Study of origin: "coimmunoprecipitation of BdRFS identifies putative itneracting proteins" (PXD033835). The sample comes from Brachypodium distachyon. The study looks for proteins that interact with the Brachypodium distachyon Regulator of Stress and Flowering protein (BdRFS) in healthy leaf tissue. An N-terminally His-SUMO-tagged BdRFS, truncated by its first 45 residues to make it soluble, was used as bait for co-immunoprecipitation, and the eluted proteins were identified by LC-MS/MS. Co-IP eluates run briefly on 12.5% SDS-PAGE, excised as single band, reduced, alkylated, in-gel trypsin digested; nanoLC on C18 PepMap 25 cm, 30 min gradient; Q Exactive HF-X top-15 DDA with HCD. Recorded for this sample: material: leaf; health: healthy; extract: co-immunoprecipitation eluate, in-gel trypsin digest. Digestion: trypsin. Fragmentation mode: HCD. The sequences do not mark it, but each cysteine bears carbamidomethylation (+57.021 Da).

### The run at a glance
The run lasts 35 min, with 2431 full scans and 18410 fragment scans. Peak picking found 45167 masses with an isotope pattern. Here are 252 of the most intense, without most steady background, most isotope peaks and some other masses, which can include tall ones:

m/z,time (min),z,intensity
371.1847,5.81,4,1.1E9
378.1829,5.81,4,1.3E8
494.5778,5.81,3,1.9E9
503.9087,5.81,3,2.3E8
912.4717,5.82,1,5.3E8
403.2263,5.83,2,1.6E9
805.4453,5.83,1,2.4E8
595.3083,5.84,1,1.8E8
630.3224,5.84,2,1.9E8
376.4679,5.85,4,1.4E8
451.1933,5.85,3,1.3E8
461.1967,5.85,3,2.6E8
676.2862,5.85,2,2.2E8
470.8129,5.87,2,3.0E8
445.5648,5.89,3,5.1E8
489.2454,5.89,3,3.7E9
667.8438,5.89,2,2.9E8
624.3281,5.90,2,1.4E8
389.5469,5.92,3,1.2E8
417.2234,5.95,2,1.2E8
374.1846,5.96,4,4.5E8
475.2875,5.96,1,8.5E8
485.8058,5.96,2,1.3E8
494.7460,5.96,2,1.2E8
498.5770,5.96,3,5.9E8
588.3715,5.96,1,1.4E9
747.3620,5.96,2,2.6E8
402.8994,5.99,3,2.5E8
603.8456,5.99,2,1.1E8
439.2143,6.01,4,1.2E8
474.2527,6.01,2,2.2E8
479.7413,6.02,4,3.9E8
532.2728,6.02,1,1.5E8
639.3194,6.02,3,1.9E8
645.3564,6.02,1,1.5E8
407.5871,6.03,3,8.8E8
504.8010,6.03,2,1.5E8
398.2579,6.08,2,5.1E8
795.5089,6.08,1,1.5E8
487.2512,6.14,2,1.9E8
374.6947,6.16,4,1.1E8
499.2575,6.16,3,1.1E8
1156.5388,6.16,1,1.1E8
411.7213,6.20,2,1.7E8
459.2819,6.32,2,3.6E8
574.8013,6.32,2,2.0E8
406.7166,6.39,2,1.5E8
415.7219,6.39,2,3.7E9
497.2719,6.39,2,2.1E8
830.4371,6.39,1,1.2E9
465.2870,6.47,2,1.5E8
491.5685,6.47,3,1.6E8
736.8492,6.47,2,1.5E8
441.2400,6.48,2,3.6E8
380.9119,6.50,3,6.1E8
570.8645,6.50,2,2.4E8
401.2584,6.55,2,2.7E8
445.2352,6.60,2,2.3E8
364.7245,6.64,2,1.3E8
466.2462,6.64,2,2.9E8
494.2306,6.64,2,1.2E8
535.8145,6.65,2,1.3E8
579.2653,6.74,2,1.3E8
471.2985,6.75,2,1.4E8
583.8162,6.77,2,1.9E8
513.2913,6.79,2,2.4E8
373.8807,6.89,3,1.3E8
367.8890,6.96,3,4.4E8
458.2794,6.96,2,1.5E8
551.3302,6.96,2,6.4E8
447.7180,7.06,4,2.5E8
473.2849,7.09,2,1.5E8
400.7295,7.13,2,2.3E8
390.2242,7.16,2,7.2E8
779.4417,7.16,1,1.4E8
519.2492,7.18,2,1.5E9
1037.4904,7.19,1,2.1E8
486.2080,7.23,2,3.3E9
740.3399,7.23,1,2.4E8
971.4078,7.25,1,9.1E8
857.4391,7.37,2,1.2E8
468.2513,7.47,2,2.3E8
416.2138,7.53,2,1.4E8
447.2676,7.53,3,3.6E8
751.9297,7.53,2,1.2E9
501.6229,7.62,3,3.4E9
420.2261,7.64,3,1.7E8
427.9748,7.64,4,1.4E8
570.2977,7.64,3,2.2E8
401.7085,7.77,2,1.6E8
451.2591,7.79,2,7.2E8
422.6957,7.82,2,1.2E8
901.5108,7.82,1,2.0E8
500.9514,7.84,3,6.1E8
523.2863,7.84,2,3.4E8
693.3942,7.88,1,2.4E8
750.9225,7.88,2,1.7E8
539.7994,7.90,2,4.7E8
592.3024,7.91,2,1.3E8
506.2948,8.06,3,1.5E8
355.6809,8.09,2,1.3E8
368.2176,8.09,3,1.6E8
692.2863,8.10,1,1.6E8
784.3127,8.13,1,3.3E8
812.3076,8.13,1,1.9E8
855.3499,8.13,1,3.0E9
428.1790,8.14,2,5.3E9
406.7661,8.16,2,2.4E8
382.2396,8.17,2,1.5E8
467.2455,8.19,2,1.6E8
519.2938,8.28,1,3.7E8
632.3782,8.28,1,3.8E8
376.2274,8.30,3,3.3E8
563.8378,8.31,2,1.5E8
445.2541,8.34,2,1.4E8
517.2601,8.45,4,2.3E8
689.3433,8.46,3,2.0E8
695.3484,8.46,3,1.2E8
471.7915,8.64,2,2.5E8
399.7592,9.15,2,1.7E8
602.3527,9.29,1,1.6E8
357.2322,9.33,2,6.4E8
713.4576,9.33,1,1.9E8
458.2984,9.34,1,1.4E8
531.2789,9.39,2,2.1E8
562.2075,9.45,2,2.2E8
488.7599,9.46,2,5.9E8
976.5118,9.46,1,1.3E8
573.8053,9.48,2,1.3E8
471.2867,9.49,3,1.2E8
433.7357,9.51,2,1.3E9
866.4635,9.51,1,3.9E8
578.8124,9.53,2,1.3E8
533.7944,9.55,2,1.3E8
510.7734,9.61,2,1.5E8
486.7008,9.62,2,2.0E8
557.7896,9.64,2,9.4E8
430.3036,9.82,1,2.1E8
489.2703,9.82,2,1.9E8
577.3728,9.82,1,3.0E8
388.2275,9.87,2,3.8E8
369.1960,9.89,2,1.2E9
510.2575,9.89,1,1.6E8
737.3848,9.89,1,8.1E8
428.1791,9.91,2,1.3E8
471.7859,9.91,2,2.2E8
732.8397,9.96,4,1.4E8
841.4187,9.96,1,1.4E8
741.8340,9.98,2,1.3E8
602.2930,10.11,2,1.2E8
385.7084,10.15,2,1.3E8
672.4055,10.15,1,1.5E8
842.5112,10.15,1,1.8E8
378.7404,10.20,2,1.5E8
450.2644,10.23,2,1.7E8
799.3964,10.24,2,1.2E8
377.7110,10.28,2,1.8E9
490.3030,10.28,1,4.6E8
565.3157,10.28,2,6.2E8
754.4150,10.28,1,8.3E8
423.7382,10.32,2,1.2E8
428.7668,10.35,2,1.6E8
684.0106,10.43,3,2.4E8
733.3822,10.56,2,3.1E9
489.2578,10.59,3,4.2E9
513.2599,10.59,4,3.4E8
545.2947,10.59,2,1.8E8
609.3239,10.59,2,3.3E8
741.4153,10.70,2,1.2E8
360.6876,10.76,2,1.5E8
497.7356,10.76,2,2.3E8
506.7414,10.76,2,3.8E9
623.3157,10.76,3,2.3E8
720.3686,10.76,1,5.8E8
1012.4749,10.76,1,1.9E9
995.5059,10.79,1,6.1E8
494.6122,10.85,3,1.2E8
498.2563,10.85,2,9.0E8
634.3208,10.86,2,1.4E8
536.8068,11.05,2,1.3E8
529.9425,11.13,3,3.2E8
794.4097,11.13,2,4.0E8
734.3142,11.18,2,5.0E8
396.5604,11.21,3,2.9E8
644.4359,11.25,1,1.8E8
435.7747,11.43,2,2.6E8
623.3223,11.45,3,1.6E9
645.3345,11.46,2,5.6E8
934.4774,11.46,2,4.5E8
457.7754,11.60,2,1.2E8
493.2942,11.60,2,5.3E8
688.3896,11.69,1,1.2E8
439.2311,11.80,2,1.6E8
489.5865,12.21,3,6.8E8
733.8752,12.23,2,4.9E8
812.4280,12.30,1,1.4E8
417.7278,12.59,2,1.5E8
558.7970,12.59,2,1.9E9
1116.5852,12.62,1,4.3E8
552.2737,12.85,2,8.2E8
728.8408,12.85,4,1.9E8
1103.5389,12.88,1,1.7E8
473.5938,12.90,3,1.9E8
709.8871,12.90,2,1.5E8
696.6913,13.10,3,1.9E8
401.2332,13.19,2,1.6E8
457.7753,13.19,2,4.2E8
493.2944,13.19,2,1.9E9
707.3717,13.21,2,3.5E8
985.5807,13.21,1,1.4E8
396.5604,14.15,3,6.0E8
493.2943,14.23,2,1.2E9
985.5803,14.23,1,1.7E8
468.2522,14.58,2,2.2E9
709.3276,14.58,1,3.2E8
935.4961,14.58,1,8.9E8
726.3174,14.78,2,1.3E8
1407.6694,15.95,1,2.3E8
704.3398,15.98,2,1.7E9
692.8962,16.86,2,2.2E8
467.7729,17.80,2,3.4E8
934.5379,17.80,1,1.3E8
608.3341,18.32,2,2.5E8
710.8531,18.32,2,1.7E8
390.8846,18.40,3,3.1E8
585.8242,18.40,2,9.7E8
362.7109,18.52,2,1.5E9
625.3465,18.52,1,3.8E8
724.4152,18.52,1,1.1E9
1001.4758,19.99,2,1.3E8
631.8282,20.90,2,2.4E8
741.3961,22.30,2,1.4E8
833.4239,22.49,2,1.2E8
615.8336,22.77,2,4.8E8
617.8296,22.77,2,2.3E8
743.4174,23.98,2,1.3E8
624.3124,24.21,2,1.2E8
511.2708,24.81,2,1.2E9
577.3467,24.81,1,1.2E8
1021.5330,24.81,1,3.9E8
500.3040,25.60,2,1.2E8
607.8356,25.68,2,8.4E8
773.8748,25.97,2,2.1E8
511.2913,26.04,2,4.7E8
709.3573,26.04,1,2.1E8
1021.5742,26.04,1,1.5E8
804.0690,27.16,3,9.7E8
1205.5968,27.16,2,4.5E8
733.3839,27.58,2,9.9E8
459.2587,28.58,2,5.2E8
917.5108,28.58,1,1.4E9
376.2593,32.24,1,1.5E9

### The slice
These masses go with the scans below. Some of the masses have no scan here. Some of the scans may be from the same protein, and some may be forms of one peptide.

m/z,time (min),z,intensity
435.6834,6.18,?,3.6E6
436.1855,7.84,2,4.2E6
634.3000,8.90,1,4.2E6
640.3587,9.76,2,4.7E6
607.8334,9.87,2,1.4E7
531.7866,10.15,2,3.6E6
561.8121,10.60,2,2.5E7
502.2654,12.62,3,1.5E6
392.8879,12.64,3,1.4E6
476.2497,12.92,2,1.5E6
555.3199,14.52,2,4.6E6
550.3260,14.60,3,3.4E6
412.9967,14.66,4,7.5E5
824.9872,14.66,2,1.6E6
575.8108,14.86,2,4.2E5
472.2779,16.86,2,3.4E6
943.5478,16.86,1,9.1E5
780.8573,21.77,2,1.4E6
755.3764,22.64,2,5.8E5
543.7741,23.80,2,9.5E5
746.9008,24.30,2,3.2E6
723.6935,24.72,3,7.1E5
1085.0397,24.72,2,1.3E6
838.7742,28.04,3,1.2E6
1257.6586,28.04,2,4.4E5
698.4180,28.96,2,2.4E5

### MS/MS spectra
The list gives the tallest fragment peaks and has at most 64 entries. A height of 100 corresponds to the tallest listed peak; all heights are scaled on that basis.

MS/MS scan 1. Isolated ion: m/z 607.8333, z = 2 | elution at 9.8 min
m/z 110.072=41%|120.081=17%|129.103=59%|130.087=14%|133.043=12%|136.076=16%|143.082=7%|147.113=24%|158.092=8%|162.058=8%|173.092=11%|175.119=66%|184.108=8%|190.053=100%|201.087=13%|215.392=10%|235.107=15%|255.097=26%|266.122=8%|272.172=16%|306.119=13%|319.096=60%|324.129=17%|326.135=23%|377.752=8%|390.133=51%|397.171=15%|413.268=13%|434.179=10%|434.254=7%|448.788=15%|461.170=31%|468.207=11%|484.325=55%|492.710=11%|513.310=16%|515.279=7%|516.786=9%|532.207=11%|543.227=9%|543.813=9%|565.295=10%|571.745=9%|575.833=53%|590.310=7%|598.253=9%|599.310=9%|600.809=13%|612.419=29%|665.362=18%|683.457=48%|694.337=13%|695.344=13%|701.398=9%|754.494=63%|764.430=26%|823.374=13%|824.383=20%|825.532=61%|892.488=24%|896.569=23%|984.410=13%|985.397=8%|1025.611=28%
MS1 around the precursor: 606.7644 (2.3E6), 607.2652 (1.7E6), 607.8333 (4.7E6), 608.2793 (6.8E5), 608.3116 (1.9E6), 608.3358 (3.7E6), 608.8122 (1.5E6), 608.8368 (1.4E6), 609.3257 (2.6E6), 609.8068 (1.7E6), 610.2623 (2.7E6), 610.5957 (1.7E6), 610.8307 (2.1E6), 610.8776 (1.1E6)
Identified fragments: 190.05 b1, 175.12 y1, 754.49 y7, 825.53 y8, 319.10 b2, 484.33 y4, 575.83 p-CH4SO²⁺, 390.13 b3, 683.46 y6, 461.17 b4, 612.42 y5, 1025.61 y10, 255.10 b2-CH4SO, 326.14 b3-CH4SO, 896.57 y9, 513.31 y10²⁺, 397.17 b4-CH4SO, 448.79 y9²⁺, 413.27 y8²⁺, 201.09 internal-EA, 532.21 b5, 173.09 internal-EA-CO, 468.21 b5-CH4SO, 158.09 y1-NH3, 377.75 y7²⁺, 162.06 a1, 143.08 internal-AA
Match: [+42.0106]-M[+15.9949]EAAAAKPVLR
Match probability: 99%

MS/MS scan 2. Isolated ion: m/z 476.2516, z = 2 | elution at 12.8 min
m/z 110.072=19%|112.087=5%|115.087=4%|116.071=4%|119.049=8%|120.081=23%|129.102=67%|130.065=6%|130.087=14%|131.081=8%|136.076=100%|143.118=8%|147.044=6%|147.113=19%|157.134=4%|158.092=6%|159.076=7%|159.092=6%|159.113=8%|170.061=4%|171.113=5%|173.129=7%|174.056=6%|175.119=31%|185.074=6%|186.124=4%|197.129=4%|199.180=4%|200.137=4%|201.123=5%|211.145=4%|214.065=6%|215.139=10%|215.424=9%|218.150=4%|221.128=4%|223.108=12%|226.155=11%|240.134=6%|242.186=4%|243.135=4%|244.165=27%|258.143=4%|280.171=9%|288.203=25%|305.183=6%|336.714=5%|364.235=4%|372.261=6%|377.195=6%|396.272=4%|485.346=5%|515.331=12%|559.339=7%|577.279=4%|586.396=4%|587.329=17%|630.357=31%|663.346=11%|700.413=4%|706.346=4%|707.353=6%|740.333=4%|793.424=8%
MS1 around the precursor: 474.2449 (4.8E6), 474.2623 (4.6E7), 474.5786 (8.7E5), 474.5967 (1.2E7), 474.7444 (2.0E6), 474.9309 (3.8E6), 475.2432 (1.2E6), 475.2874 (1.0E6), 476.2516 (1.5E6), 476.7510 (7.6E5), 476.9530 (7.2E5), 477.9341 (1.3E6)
Identified fragments: 136.08 Imm-Y, 175.12 y1, 630.36 y6, 288.20 y2, 515.33 y5, 131.08 a2, 793.42 y7, 159.08 b2, 158.09 y1-NH3, 112.09 Imm-R-NH3
Match: ASYN[+0.9840]GGLLR
Match probability: 99%

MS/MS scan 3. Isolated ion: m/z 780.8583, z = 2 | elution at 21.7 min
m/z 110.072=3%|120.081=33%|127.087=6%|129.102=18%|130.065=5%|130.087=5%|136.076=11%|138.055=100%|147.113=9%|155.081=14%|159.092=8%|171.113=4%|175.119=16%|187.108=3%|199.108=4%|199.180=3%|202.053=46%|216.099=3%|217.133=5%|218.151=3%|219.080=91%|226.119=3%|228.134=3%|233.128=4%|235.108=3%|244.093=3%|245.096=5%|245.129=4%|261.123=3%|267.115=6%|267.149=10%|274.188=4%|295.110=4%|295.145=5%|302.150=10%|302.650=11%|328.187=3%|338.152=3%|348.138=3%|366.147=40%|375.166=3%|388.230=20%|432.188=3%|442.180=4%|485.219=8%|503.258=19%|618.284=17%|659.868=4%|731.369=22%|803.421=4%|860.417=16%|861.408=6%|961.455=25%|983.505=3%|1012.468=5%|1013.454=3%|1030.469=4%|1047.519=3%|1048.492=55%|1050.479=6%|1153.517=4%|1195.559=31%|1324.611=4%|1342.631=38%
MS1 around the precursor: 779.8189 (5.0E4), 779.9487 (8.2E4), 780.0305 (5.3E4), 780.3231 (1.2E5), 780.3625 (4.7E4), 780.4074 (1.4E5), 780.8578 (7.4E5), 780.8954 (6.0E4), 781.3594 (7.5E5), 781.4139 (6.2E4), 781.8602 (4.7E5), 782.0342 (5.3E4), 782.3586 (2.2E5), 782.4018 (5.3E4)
Identified fragments: 219.08 b2, 1048.49 y9, 366.15 b3, 1342.63 y11, 120.08 Imm-F, 1195.56 y10, 961.46 y8, 731.37 y6, 388.23 y3, 503.26 y4, 618.28 y5, 175.12 y1, 860.42 y7, 155.08 b2-CH4SO, 267.15 internal-FF-CO, 302.15 b3-CH4SO, 267.12 internal-M[+15.9949]F-CO, 295.15 internal-FF, 295.11 internal-M[+15.9949]F, 442.18 internal-M[+15.9949]FF, 274.19 y2, 1030.47 y9-H2O, 1324.61 y11-H2O, 235.11 internal-FS, 338.15 a3, 348.14 b3-H2O
Match: AM[+15.9949]FFSTELDDNVR
Match probability: 99%

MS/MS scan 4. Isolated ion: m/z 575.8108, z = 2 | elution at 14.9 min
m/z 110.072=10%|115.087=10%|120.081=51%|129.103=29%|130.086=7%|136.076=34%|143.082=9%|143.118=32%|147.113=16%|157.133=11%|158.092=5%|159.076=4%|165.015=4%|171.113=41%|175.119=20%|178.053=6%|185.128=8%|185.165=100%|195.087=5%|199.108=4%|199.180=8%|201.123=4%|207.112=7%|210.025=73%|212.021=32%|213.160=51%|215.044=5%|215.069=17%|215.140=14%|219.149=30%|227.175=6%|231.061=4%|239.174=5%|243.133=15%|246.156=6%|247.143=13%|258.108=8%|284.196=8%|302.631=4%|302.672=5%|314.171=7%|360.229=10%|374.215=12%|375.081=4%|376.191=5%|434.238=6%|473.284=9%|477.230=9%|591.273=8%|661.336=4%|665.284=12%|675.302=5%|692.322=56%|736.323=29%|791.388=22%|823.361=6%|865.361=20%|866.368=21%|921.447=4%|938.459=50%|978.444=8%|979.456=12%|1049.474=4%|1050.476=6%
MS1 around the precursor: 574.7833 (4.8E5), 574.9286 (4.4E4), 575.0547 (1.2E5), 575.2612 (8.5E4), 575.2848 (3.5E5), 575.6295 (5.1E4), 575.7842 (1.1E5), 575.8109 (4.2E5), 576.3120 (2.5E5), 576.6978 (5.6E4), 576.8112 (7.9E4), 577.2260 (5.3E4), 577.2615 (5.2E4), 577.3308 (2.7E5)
Identified fragments: 185.17 a2, 692.32 y6, 120.08 Imm-F, 213.16 b2, 938.46 y8, 129.10 y1-H2O, 791.39 y7, 147.11 y1, 360.23 b3, 477.23 y4, 591.27 y5, 130.09 y1-NH3
Match: LVFVTNNS[+27.9949]TK
Match probability: 55%
Lower-ranked matches: LVFVTNNST[+27.9949]K (35%)

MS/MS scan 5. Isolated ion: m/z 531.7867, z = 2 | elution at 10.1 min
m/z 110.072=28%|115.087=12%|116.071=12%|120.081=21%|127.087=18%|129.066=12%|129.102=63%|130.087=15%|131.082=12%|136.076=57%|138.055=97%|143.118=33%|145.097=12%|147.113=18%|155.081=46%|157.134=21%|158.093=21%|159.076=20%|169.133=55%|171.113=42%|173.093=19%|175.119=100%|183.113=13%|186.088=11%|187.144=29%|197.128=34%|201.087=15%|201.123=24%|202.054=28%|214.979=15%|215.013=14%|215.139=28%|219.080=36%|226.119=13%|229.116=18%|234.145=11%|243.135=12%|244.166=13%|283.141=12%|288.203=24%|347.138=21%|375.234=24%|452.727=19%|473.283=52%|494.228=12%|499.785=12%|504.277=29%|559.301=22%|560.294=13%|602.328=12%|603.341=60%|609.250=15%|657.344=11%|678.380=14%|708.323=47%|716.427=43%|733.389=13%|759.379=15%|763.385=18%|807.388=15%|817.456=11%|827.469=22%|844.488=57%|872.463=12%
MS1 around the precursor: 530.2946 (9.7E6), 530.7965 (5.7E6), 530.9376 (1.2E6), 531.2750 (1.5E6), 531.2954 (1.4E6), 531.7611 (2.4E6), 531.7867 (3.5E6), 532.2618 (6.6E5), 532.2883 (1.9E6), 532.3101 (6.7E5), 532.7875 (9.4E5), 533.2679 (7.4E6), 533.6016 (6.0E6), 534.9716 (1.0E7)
Identified fragments: 175.12 y1, 603.34 y5, 844.49 y7, 155.08 b2-CH4SO, 716.43 y6, 219.08 b2, 504.28 y4, 288.20 y2, 375.23 y3, 827.47 y7-NH3, 158.09 y1-NH3, 347.14 b3, 499.79 p-CH4SO²⁺, 283.14 b3-CH4SO
Match: AM[+15.9949]QLVESIR
Match probability: 99%

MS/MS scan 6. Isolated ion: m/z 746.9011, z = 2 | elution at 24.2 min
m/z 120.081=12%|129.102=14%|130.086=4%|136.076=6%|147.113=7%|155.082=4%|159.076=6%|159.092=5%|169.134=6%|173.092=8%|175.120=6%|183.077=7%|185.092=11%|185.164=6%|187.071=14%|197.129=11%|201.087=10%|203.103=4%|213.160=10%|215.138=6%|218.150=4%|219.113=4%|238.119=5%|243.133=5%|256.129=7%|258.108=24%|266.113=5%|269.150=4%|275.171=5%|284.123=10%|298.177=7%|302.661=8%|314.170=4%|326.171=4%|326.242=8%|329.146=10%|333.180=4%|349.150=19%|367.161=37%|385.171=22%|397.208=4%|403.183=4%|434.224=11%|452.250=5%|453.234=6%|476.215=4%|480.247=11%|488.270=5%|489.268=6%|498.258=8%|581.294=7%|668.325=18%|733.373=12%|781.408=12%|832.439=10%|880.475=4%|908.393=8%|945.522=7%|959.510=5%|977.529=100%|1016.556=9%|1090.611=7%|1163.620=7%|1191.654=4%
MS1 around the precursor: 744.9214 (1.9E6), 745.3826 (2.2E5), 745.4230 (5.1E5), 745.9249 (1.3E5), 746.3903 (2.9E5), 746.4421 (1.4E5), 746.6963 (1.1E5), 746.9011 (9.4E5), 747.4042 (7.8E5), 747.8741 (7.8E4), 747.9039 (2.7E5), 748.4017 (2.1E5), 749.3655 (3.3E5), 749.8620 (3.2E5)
Identified fragments: 977.53 y9, 385.17 b4-H2O, 668.33 y6, 129.10 y1-H2O, 187.07 internal-GE, 120.08 Imm-F, 781.41 y7, 197.13 internal-PV, 434.22 y4, 185.09 internal-TT-H2O, 213.16 internal-VI, 284.12 b3-H2O, 201.09 b2, 173.09 a2, 498.26 b5-H2O, 147.11 y1, 1090.61 y10, 581.29 y5, 183.08 b2-H2O, 489.27 y9²⁺, 169.13 internal-PV-CO, 215.14 internal-TL, 185.16 internal-VI-CO, 159.08 internal-TG, 959.51 y9-H2O, 130.09 y1-NH3, 1191.65 y11, 403.18 b4, 333.18 y3, 880.48 y8, 203.10 internal-TT
Match: EATTLPVISFTGEK
Match probability: 99%

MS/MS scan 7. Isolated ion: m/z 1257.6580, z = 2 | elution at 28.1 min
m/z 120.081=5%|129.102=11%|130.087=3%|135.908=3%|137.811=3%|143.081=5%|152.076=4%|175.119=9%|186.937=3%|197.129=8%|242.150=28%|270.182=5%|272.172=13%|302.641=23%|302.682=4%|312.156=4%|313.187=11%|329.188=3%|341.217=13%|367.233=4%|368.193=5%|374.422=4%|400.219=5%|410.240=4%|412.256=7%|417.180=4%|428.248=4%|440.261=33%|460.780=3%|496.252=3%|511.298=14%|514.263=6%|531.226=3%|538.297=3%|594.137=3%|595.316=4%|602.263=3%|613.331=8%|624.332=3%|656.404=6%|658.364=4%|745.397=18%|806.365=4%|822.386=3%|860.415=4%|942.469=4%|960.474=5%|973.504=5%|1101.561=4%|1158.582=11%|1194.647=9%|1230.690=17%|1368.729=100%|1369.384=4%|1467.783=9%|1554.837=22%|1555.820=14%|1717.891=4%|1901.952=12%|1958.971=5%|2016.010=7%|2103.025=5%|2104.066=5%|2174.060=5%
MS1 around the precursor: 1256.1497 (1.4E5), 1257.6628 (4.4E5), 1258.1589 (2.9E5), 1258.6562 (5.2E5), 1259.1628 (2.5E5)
Identified fragments: 1368.73 y13, 440.26 y4, 242.15 b3, 1554.84 y15, 745.40 y7, 511.30 y5, 341.22 b4, 272.17 y2, 1901.95 y18, 1158.58 y11, 1467.78 y14, 175.12 y1, 197.13 internal-VP, 613.33 b8, 412.26 b5, 2016.01 y20, 973.50 y9, 1958.97 y19, 270.18 internal-AVV, 120.08 Imm-F, 960.47 b11, 2103.03 y21, 2174.06 y22, 143.08 b2, 942.47 b11-H2O, 367.23 internal-VPLG, 658.36 y6, 1101.56 y10, 1717.89 y16, 595.32 b8-H2O, 860.42 y8, 538.30 b7-H2O, 624.33 internal-PLGQLD
Match: AAVVASGGPSYSVPLGQLDSFAPAPR
Match probability: 99%

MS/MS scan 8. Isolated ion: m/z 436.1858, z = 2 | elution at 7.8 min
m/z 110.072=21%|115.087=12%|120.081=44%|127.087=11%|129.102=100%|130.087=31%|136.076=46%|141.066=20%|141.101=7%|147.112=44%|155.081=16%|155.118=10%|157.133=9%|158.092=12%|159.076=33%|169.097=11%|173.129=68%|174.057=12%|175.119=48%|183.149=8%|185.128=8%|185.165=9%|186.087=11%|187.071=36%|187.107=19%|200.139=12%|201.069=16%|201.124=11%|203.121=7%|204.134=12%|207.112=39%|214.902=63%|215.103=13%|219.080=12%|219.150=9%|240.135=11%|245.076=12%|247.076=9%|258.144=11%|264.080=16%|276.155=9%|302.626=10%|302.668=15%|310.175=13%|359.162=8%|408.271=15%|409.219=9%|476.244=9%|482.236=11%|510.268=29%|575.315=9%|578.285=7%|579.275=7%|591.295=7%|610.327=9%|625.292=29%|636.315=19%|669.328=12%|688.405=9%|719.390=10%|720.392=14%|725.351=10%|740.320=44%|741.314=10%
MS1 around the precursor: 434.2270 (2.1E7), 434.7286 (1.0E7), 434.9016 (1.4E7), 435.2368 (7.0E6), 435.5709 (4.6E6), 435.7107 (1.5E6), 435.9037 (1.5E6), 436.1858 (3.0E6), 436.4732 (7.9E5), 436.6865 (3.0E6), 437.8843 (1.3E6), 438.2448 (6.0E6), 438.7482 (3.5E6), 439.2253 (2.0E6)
Identified fragments: 175.12 y1, 740.32 y6, 120.08 Imm-F, 510.27 y4, 625.29 y5, 219.08 a2, 158.09 y1-NH3, 409.22 y3, 247.08 b2
Match: MDDTFSR
Match probability: 98%

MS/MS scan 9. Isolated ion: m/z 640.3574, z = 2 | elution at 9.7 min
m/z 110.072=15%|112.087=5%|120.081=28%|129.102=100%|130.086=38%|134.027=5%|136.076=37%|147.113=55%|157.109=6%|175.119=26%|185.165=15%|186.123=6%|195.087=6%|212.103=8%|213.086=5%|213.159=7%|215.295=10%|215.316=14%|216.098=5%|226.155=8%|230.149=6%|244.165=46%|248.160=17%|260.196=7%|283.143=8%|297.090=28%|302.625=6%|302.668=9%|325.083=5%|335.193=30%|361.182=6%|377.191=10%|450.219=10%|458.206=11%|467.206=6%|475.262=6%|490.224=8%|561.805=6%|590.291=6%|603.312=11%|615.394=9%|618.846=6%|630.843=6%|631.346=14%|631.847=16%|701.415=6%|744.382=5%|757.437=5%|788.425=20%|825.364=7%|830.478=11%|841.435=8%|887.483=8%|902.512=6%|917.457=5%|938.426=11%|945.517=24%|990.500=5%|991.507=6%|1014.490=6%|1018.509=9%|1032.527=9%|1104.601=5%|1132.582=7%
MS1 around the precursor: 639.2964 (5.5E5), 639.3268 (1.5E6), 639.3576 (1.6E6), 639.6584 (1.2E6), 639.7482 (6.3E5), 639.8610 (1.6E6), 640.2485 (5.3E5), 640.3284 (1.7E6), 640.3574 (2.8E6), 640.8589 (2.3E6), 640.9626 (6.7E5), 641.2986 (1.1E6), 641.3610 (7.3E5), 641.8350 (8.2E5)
Identified fragments: 129.10 y1-H2O, 147.11 y1, 130.09 y1-NH3, 335.19 y3, 120.08 Imm-F, 945.52 b8, 248.16 y2, 631.85 p-NH3²⁺, 631.35 p-H2O²⁺, 830.48 b7, 450.22 y4, 615.39 b5, 230.15 y2-H2O, 112.09 Imm-R-NH3
Match: RLVFVTNN[+0.9840]STK
Match probability: 99%

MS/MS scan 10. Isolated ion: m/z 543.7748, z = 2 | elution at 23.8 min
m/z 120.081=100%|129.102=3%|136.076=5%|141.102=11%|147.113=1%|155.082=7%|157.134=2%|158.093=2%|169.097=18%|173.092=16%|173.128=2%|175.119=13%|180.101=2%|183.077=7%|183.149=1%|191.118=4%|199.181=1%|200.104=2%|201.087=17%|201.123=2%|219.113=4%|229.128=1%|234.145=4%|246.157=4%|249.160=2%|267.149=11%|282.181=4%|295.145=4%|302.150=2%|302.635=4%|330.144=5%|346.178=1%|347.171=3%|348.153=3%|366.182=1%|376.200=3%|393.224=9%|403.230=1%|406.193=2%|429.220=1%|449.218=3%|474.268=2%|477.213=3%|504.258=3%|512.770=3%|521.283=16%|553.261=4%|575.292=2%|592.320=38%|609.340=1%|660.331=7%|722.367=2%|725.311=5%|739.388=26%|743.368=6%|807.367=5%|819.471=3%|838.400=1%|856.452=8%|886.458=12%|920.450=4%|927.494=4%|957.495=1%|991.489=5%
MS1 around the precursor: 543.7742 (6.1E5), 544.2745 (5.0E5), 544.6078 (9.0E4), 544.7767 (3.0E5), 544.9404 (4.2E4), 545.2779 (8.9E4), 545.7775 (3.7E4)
Identified fragments: 120.08 Imm-F, 592.32 y5, 739.39 y6, 201.09 b2, 173.09 a2, 521.28 y4, 175.12 y1, 886.46 y7, 267.15 internal-FF-CO, 393.22 y3, 183.08 b2-H2O, 330.14 b3-H2O, 246.16 y2, 219.11 internal-AF, 191.12 internal-AF-CO, 295.15 internal-FF, 347.17 internal-FAQ, 348.15 b3, 376.20 y3-NH3, 477.21 b4-H2O, 504.26 y4-NH3, 575.29 y5-NH3, 722.37 y6-NH3, 158.09 y1-NH3, 200.10 internal-AQ, 366.18 internal-AFF, 229.13 y2-NH3, 957.50 y8
Match: EAFFAQFAR
Match probability: 99%

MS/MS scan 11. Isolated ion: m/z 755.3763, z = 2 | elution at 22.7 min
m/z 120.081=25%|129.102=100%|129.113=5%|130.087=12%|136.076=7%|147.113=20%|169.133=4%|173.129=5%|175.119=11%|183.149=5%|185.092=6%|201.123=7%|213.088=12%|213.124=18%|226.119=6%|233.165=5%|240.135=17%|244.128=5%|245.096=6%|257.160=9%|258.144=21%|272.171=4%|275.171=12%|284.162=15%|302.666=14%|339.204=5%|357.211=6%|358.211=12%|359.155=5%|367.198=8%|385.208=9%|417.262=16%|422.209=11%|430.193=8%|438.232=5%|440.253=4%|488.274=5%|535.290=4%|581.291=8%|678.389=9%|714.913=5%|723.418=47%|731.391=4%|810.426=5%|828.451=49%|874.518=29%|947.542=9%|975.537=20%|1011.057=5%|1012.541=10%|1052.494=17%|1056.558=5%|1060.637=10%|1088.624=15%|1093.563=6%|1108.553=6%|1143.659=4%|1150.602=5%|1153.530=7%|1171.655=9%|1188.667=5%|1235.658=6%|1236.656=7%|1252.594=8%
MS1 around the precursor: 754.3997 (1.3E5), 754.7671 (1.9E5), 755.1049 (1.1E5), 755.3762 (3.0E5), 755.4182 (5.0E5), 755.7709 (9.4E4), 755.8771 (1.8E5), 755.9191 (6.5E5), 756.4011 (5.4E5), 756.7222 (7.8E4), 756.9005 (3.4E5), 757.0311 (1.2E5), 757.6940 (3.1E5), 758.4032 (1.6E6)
Identified fragments: 120.08 Imm-F, 258.14 b2, 240.14 b2-H2O, 1052.49 y8, 175.12 y1, 1252.59 y10, 1153.53 y9, 357.21 b3, 129.11 Imm-R, 339.20 b3-H2O, 440.25 b4-H2O
Match: KEVTPEMLEFMR
Match probability: 75%

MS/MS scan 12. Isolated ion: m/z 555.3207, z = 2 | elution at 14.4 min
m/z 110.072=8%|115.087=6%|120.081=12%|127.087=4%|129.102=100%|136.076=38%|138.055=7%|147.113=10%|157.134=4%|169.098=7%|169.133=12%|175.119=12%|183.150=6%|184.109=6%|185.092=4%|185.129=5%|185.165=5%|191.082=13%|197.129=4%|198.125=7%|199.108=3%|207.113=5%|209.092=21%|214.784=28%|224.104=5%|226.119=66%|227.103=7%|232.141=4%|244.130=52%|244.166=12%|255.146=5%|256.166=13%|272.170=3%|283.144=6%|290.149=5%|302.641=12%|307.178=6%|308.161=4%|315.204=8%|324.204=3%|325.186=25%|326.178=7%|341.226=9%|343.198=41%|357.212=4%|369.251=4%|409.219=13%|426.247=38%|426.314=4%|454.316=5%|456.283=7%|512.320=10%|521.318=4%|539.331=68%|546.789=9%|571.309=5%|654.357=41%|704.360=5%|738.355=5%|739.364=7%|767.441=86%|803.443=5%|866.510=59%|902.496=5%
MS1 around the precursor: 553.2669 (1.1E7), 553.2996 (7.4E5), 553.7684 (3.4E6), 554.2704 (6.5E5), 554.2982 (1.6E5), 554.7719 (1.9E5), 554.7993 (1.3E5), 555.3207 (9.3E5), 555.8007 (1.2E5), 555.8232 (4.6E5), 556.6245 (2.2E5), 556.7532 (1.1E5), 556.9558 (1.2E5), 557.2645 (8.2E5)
Identified fragments: 767.44 y7, 539.33 y5, 226.12 b2-H2O, 866.51 y8, 244.13 b2, 343.20 b3, 654.36 y6, 426.25 y4, 325.19 b3-H2O, 409.22 y4-NH3, 175.12 y1, 315.20 a3, 227.10 b2-NH3, 456.28 b4, 255.15 y2-NH3, 571.31 b5, 272.17 y2
Match: DKVLDLPGPR
Match probability: 99%

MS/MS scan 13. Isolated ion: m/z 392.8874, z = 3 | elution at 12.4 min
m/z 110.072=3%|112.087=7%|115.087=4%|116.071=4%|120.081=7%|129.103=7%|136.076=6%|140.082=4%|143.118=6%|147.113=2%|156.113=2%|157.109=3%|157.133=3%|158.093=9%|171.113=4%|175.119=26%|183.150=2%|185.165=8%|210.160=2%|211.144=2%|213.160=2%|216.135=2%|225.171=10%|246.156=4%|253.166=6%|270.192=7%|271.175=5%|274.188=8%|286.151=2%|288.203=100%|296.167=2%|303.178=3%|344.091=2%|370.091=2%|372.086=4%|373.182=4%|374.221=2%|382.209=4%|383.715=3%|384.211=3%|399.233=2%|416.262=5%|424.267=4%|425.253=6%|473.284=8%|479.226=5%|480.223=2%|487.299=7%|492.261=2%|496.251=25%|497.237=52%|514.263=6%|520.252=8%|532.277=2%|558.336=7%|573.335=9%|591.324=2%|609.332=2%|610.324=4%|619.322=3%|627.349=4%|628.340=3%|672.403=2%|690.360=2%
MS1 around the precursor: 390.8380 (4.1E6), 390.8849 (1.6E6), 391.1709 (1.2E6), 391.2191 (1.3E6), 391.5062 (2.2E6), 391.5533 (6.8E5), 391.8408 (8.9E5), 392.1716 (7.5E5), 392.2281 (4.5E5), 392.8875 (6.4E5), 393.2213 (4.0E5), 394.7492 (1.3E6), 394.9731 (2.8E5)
Identified fragments: 175.12 y1, 158.09 y1-NH3, 520.25 b4, 558.34 y5, 120.08 Imm-F, 112.09 Imm-R-NH3, 487.30 y4, 416.26 y3, 373.18 b3, 303.18 y2, 157.11 y1-H2O, 619.32 b5, 399.23 y3-NH3, 591.32 a5, 690.36 b6, 286.15 y2-NH3
Match: TRDFVAALQR
Match probability: 99%

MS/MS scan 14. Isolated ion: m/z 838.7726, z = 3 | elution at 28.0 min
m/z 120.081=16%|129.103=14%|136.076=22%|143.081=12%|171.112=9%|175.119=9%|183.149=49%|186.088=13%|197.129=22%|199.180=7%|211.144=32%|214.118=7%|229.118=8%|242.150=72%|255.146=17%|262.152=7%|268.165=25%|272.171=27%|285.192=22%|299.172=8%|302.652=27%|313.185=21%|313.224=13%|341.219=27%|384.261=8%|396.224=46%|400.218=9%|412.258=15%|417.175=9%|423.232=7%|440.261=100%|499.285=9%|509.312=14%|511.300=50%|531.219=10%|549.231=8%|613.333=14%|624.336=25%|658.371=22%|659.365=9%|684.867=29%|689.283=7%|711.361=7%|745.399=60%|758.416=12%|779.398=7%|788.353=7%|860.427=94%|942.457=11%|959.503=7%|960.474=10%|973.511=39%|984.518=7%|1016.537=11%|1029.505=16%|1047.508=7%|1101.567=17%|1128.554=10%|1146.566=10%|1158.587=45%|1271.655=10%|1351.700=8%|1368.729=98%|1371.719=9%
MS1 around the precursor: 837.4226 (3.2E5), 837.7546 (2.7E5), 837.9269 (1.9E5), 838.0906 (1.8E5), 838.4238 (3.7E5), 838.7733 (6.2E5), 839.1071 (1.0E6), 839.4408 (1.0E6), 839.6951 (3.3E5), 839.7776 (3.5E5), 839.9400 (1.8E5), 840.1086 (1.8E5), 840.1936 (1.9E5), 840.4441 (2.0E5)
Same neutral mass as scan 7, in a different charge state and at about the same time. The peaks in common include scan 7's y5, y6, y7, y8, y9, y10, y11 and y13.
Identified fragments: 440.26 y4, 1368.73 y13, 860.43 y8, 242.15 b3, 745.40 y7, 511.30 y5, 183.15 internal-PL-CO, 396.22 internal-PLGQ, 1158.59 y11, 973.51 y9, 211.14 internal-PL, 684.87 y13²⁺, 272.17 y2, 341.22 b4, 624.34 internal-PLGQLD, 268.17 internal-PLG, 658.37 y6, 197.13 internal-VP, 136.08 Imm-Y, 255.15 y2-NH3, 1101.57 y10, 120.08 Imm-F, 1029.51 b12-H2O, 412.26 b5, 509.31 internal-PLGQL, 613.33 b8, 313.22 a4, 186.09 internal-GQ, 143.08 b2, 942.46 b11-H2O, 1128.55 b13-H2O, 1146.57 b13, 960.47 b11, 171.11 internal-AV, 175.12 y1, 499.29 b6, 299.17 internal-LGQ, 384.26 a5, 1351.70 y13-NH3, 229.12 internal-LD, 1047.51 b12, 423.23 y4-NH3, 779.40 b10-H2O
Match: AAVVASGGPSYSVPLGQLDSFAPAPR
Match probability: 99%

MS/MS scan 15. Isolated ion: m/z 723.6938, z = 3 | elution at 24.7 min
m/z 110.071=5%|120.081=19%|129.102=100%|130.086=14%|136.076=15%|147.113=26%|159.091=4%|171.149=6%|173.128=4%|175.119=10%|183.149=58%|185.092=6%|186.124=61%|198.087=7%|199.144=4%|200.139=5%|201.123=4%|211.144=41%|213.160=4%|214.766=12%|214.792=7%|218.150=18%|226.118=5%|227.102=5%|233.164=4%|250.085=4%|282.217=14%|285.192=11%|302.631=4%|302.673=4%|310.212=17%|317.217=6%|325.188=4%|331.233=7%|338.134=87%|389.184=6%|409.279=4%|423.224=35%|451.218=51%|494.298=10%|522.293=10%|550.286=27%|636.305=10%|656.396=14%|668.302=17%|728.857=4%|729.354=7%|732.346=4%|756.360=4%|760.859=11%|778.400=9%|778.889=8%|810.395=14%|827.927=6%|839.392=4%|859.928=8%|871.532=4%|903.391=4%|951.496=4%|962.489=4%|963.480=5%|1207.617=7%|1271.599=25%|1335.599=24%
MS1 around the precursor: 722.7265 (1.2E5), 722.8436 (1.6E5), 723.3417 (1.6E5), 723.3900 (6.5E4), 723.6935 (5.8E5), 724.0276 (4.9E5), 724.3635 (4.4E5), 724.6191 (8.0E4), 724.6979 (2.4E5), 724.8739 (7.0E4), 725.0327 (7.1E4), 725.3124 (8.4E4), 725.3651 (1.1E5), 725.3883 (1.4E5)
Identified fragments: 129.10 y1-H2O, 338.13 b3, 451.22 b4, 423.22 a4, 550.29 b5, 147.11 y1, 1271.60 y11-CH4SO, 1335.60 y11, 120.08 Imm-F, 218.15 y2, 310.21 internal-PLV, 668.30 y11²⁺, 136.08 Imm-Y, 810.40 y14²⁺, 130.09 y1-NH3, 285.19 internal-VGK, 760.86 y13²⁺, 636.31 y11-CH4SO²⁺, 494.30 y4, 522.29 a5, 859.93 y15²⁺, 331.23 y3, 827.93 y15-CH4SO²⁺, 200.14 y2-H2O, 201.12 y2-NH3, 732.35 y12²⁺, 839.39 y7-CH4SO, 903.39 y7, 756.36 y6, 409.28 internal-PLVV, 728.86 y13-CH4SO²⁺
Match: [-17.0265]-QEPLVVGKPSTFM[+15.9949]M[+15.9949]DYLAK
Match probability: 99%

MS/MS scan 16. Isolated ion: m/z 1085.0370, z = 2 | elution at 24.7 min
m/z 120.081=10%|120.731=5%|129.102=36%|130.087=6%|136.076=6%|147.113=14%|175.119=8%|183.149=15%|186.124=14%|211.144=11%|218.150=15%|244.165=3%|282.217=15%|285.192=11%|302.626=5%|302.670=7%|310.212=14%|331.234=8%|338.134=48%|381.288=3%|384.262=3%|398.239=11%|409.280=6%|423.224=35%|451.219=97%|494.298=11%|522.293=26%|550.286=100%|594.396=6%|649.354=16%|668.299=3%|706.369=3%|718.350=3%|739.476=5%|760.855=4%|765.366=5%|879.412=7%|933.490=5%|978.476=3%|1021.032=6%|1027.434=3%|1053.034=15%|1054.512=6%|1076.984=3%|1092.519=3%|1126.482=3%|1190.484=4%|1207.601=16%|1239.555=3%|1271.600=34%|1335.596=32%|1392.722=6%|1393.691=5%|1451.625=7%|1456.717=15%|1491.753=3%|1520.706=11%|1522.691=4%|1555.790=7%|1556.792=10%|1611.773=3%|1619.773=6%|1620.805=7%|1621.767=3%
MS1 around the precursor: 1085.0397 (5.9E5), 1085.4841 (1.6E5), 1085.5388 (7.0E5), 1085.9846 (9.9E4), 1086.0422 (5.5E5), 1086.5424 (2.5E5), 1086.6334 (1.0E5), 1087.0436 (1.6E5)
Same neutral mass as scan 15, at another charge and at about the same time. Shared peaks include scan 15's b5, y1, y2, y3, y4, y11, y11²⁺ and y13²⁺.
Identified fragments: 550.29 b5, 451.22 b4, 338.13 b3, 129.10 y1-H2O, 423.22 a4, 1271.60 y11-CH4SO, 1335.60 y11, 522.29 a5, 649.35 b6, 218.15 y2, 1456.72 y13-CH4SO, 183.15 internal-PL-CO, 1053.03 p-CH4SO²⁺, 310.21 internal-PLV, 147.11 y1, 186.12 internal-GK, 285.19 internal-VGK, 211.14 internal-PL, 1520.71 y13, 494.30 y4, 120.08 Imm-F, 1556.79 y14-CH4SO+i, 331.23 y3, 1555.79 y14-CH4SO, 130.09 y1-NH3, 136.08 Imm-Y, 594.40 internal-PLVVGK, 1619.77 y14, 409.28 internal-PLVV, 760.86 y13²⁺, 706.37 b7, 668.30 y11²⁺, 384.26 internal-VVGK, 1611.77 b15-CH4SO
Match: [-17.0265]-QEPLVVGKPSTFM[+15.9949]M[+15.9949]DYLAK
Match probability: 99%

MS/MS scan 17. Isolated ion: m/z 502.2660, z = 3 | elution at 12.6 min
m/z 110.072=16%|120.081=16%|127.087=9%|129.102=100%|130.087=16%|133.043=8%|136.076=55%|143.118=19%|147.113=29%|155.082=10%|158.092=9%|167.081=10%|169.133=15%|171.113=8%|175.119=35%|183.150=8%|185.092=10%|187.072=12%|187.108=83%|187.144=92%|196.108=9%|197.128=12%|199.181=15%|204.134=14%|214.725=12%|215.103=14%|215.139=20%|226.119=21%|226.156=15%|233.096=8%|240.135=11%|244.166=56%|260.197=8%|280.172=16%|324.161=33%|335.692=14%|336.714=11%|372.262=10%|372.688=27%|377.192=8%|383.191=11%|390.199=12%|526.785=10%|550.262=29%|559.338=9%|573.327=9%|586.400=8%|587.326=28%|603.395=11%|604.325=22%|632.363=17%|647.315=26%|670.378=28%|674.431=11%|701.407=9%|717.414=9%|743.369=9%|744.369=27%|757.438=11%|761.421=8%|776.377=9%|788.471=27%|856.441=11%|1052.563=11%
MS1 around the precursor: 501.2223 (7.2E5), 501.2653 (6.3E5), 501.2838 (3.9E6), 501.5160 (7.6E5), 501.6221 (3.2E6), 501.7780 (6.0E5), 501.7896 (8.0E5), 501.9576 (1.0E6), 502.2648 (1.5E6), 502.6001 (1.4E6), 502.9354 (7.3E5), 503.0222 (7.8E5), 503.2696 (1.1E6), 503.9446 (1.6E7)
Identified fragments: 136.08 Imm-Y, 175.12 y1, 324.16 y5²⁺, 550.26 y4, 372.69 y6²⁺, 744.37 y6, 647.32 y5, 383.19 internal-EGVP, 158.09 y1-NH3, 761.42 b7
Match: LKAYEGVPPPYDR
Match probability: 90%

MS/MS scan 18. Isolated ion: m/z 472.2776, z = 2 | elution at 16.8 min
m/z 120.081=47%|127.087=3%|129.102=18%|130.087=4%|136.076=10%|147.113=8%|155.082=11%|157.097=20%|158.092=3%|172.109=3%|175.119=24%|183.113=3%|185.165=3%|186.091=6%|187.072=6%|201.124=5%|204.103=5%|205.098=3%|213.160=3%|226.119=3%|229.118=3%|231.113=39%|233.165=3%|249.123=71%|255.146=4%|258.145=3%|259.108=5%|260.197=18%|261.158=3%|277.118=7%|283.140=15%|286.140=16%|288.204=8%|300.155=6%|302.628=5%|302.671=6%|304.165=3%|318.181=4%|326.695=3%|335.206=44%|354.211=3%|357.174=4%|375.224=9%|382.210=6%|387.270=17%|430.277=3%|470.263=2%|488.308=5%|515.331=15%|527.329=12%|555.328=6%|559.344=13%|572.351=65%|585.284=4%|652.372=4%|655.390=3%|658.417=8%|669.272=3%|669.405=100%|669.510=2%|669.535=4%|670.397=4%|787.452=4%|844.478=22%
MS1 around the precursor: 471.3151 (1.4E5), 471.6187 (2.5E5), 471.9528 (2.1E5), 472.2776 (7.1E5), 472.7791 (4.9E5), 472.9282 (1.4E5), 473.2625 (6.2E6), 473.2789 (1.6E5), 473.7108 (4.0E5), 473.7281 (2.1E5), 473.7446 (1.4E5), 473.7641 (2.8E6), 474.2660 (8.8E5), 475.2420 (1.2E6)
Identified fragments: 844.48 y8, 157.10 b2, 129.10 a2, 260.20 y2, 286.14 b3, 559.34 y5, 375.22 y3, 147.11 y1, 658.42 y6, 488.31 y4, 130.09 y1-NH3, 787.45 y7, 258.15 a3
Match: VGEVALDLK
Match probability: 99%
Likely co-fragmented peptide: EFPGQVLR/2 at m/z 473.26, with 175.12 y1, 277.12 b2, 288.20 y2, 387.27 y3, 515.33 y4, 572.35 y5, 669.41 y6

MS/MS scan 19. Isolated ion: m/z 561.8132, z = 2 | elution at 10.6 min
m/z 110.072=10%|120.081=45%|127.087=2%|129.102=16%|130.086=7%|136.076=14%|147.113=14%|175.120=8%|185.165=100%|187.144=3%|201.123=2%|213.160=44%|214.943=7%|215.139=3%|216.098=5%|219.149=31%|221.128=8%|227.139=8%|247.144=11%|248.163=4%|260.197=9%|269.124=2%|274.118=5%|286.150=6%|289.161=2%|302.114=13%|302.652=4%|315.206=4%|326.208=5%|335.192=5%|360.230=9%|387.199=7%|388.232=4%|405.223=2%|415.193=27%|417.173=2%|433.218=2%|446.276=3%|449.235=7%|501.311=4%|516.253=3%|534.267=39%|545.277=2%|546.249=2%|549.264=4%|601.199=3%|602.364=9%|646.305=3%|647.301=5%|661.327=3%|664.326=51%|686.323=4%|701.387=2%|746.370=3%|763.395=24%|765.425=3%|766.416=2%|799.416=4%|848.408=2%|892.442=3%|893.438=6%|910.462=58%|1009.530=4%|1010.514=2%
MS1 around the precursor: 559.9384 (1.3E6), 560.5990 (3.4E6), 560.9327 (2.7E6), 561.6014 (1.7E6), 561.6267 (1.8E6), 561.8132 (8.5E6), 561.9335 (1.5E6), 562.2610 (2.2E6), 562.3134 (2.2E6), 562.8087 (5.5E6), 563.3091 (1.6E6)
Against scan 9, the neutral mass is about 157.09 Da lighter. Shared peaks include scan 9's y1, y2 and y3.
Identified fragments: 185.17 a2, 910.46 y8, 664.33 y6, 120.08 Imm-F, 213.16 b2, 219.15 internal-VF-CO, 763.40 y7, 129.10 y1-H2O, 147.11 y1, 247.14 internal-VF, 360.23 b3, 130.09 y1-NH3, 449.24 y4, 893.44 y8-NH3, 335.19 y3, 647.30 y6-NH3, 216.10 internal-TN, 1009.53 y9, 248.16 y2, 746.37 y7-NH3, 201.12 internal-VT, 546.25 y5-NH3, 417.17 internal-TNNS
Match: LVFVTNNSTK
Match probability: 99%

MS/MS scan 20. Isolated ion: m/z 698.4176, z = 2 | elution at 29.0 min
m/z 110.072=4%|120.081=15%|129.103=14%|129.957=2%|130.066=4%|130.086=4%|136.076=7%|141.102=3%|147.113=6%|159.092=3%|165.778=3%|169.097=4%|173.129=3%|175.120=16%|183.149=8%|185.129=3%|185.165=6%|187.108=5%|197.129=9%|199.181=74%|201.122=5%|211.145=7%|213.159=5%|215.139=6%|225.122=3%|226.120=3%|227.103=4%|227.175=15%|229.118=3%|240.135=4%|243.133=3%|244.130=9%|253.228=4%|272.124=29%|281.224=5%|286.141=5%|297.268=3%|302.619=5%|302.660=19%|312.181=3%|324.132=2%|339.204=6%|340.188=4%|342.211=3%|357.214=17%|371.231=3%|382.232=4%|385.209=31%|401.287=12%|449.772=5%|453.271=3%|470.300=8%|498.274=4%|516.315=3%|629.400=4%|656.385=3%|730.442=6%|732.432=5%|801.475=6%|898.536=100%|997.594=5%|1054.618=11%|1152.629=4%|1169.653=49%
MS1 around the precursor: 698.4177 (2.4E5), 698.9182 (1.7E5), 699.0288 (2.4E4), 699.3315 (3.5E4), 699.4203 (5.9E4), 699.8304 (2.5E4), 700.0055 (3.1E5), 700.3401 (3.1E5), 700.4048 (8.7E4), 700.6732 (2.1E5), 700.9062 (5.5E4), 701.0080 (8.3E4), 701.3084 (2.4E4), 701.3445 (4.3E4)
Identified fragments: 898.54 y8, 199.18 a2, 1169.65 y11, 385.21 internal-IDGV, 272.12 internal-DGV, 357.21 y6-NH3²⁺, 175.12 y1, 227.18 b2, 401.29 y3, 1054.62 y10, 197.13 internal-VP, 801.48 y7, 215.14 internal-TL, 730.44 y6, 449.77 y8²⁺, 201.12 internal-ID-CO, 997.59 y9, 286.14 internal-IDG, 169.10 internal-PA, 1152.63 y11-NH3, 629.40 y5, 141.10 internal-PA-CO, 229.12 internal-ID, 516.32 y4
Match: LIDGVPATLDLLR
Match probability: 99%

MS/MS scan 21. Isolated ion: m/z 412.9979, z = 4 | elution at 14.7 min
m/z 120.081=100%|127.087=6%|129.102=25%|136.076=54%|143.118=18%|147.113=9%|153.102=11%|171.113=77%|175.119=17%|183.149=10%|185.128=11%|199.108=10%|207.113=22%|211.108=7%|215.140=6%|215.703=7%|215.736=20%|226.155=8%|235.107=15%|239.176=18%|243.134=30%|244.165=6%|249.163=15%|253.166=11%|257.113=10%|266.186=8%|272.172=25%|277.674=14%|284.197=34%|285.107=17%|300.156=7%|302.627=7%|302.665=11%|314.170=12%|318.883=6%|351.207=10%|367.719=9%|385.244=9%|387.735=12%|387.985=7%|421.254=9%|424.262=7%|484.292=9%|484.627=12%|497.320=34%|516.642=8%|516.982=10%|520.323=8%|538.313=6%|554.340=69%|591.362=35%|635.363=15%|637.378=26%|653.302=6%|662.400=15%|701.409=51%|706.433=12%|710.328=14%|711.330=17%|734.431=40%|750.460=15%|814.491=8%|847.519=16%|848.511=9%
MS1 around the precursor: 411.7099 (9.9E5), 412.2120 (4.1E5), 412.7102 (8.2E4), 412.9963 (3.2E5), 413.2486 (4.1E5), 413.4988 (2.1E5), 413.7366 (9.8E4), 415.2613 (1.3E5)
Identified fragments: 120.08 Imm-F, 171.11 a2, 554.34 y5, 701.41 y6, 497.32 y4, 284.20 a3, 272.17 y2, 175.12 y1, 249.16 y4²⁺, 277.67 y5²⁺, 484.63 y14³⁺+i, 387.74 y15⁴⁺, 199.11 b2, 351.21 y6²⁺, 484.29 y14³⁺, 516.64 y15³⁺, 226.16 internal-PK, 814.49 y7, 387.99 y15⁴⁺+i
Match: TPLRPGGGVIFGPKPR
Match probability: 99%

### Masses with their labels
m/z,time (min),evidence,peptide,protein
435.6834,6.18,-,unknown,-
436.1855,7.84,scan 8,MDDTFSR,Peroxidase (I1J3Q5)
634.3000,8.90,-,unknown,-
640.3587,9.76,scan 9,RLVFVTNN[+0.9840]STK,phosphoglycolate phosphatase (I1IZ52)
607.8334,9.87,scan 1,[+42.0106]-M[+15.9949]EAAAAKPVLR,NAD(P)H dehydrogenase (quinone) (I1HVA9)
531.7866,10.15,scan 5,AM[+15.9949]QLVESIR,Peroxidase (I1J3Q5)
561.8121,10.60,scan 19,LVFVTNNSTK,phosphoglycolate phosphatase (I1IZ52)
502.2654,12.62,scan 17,LKAYEGVPPPYDR,Ribosomal protein L13a (I1GN62)
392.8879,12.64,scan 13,TRDFVAALQR,Large ribosomal subunit protein uL4c (I1H755)
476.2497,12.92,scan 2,ASYN[+0.9840]GGLLR,NAD(P)H dehydrogenase (quinone) (I1HVA9)
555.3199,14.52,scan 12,DKVLDLPGPR,Peroxidase (I1J3Q5)
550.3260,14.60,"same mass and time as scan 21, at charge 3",TPLRPGGGVIFGPKPR,Large ribosomal subunit protein uL4c (I1H755)
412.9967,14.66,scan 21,TPLRPGGGVIFGPKPR,Large ribosomal subunit protein uL4c (I1H755)
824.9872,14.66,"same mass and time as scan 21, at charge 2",TPLRPGGGVIFGPKPR,Large ribosomal subunit protein uL4c (I1H755)
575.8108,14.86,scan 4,LVFVTNNS[+27.9949]TK (site uncertain),phosphoglycolate phosphatase (I1IZ52)
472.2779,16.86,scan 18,VGEVALDLK,Large ribosomal subunit protein uL4c (I1H755)
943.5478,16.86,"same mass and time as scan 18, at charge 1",VGEVALDLK,Large ribosomal subunit protein uL4c (I1H755)
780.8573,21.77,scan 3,AM[+15.9949]FFSTELDDNVR,Large ribosomal subunit protein uL4c (I1H755)
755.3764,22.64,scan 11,KEVTPEMLEFMR (uncertain),"PMM, if the peptide is right"
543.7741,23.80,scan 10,EAFFAQFAR,Peroxidase (I1J3Q5)
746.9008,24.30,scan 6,EATTLPVISFTGEK,Large ribosomal subunit protein uL4c (I1H755)
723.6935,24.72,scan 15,[-17.0265]-QEPLVVGKPSTFM[+15.9949]M[+15.9949]DYLAK,phosphoglycolate phosphatase (I1IZ52)
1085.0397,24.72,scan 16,[-17.0265]-QEPLVVGKPSTFM[+15.9949]M[+15.9949]DYLAK,phosphoglycolate phosphatase (I1IZ52)
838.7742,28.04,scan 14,AAVVASGGPSYSVPLGQLDSFAPAPR,Peroxidase (I1J3Q5)
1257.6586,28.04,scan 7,AAVVASGGPSYSVPLGQLDSFAPAPR,Peroxidase (I1J3Q5)
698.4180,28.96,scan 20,LIDGVPATLDLLR,phosphoglycolate phosphatase (I1IZ52)

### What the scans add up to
- Scans 1 and 2: 2 peptides of NAD(P)H dehydrogenase (quinone) (LOC100840711, I1HVA9). These scans cover residues 1-11 and 22-30 of its 197 residues.
- Scans 3, 6, 13, 18 and 21: 5 peptides of Large ribosomal subunit protein uL4c (LOC100845528, I1H755). These scans cover residues 59-81, 139-154, 198-207 and 216-228 of its 313 residues.
- Scans 4, 9, 15, 16, 19 and 20: 4 peptides of phosphoglycolate phosphatase (LOC100836828, I1IZ52). These scans cover residues 93-105, 110-120 and 271-289 of its 359 residues.
- Scans 5, 7, 8, 10, 12 and 14: 5 peptides of Peroxidase (LOC100840693, I1J3Q5). These scans cover residues 101-109, 132-167, 213-219 and 282-290 of its 338 residues.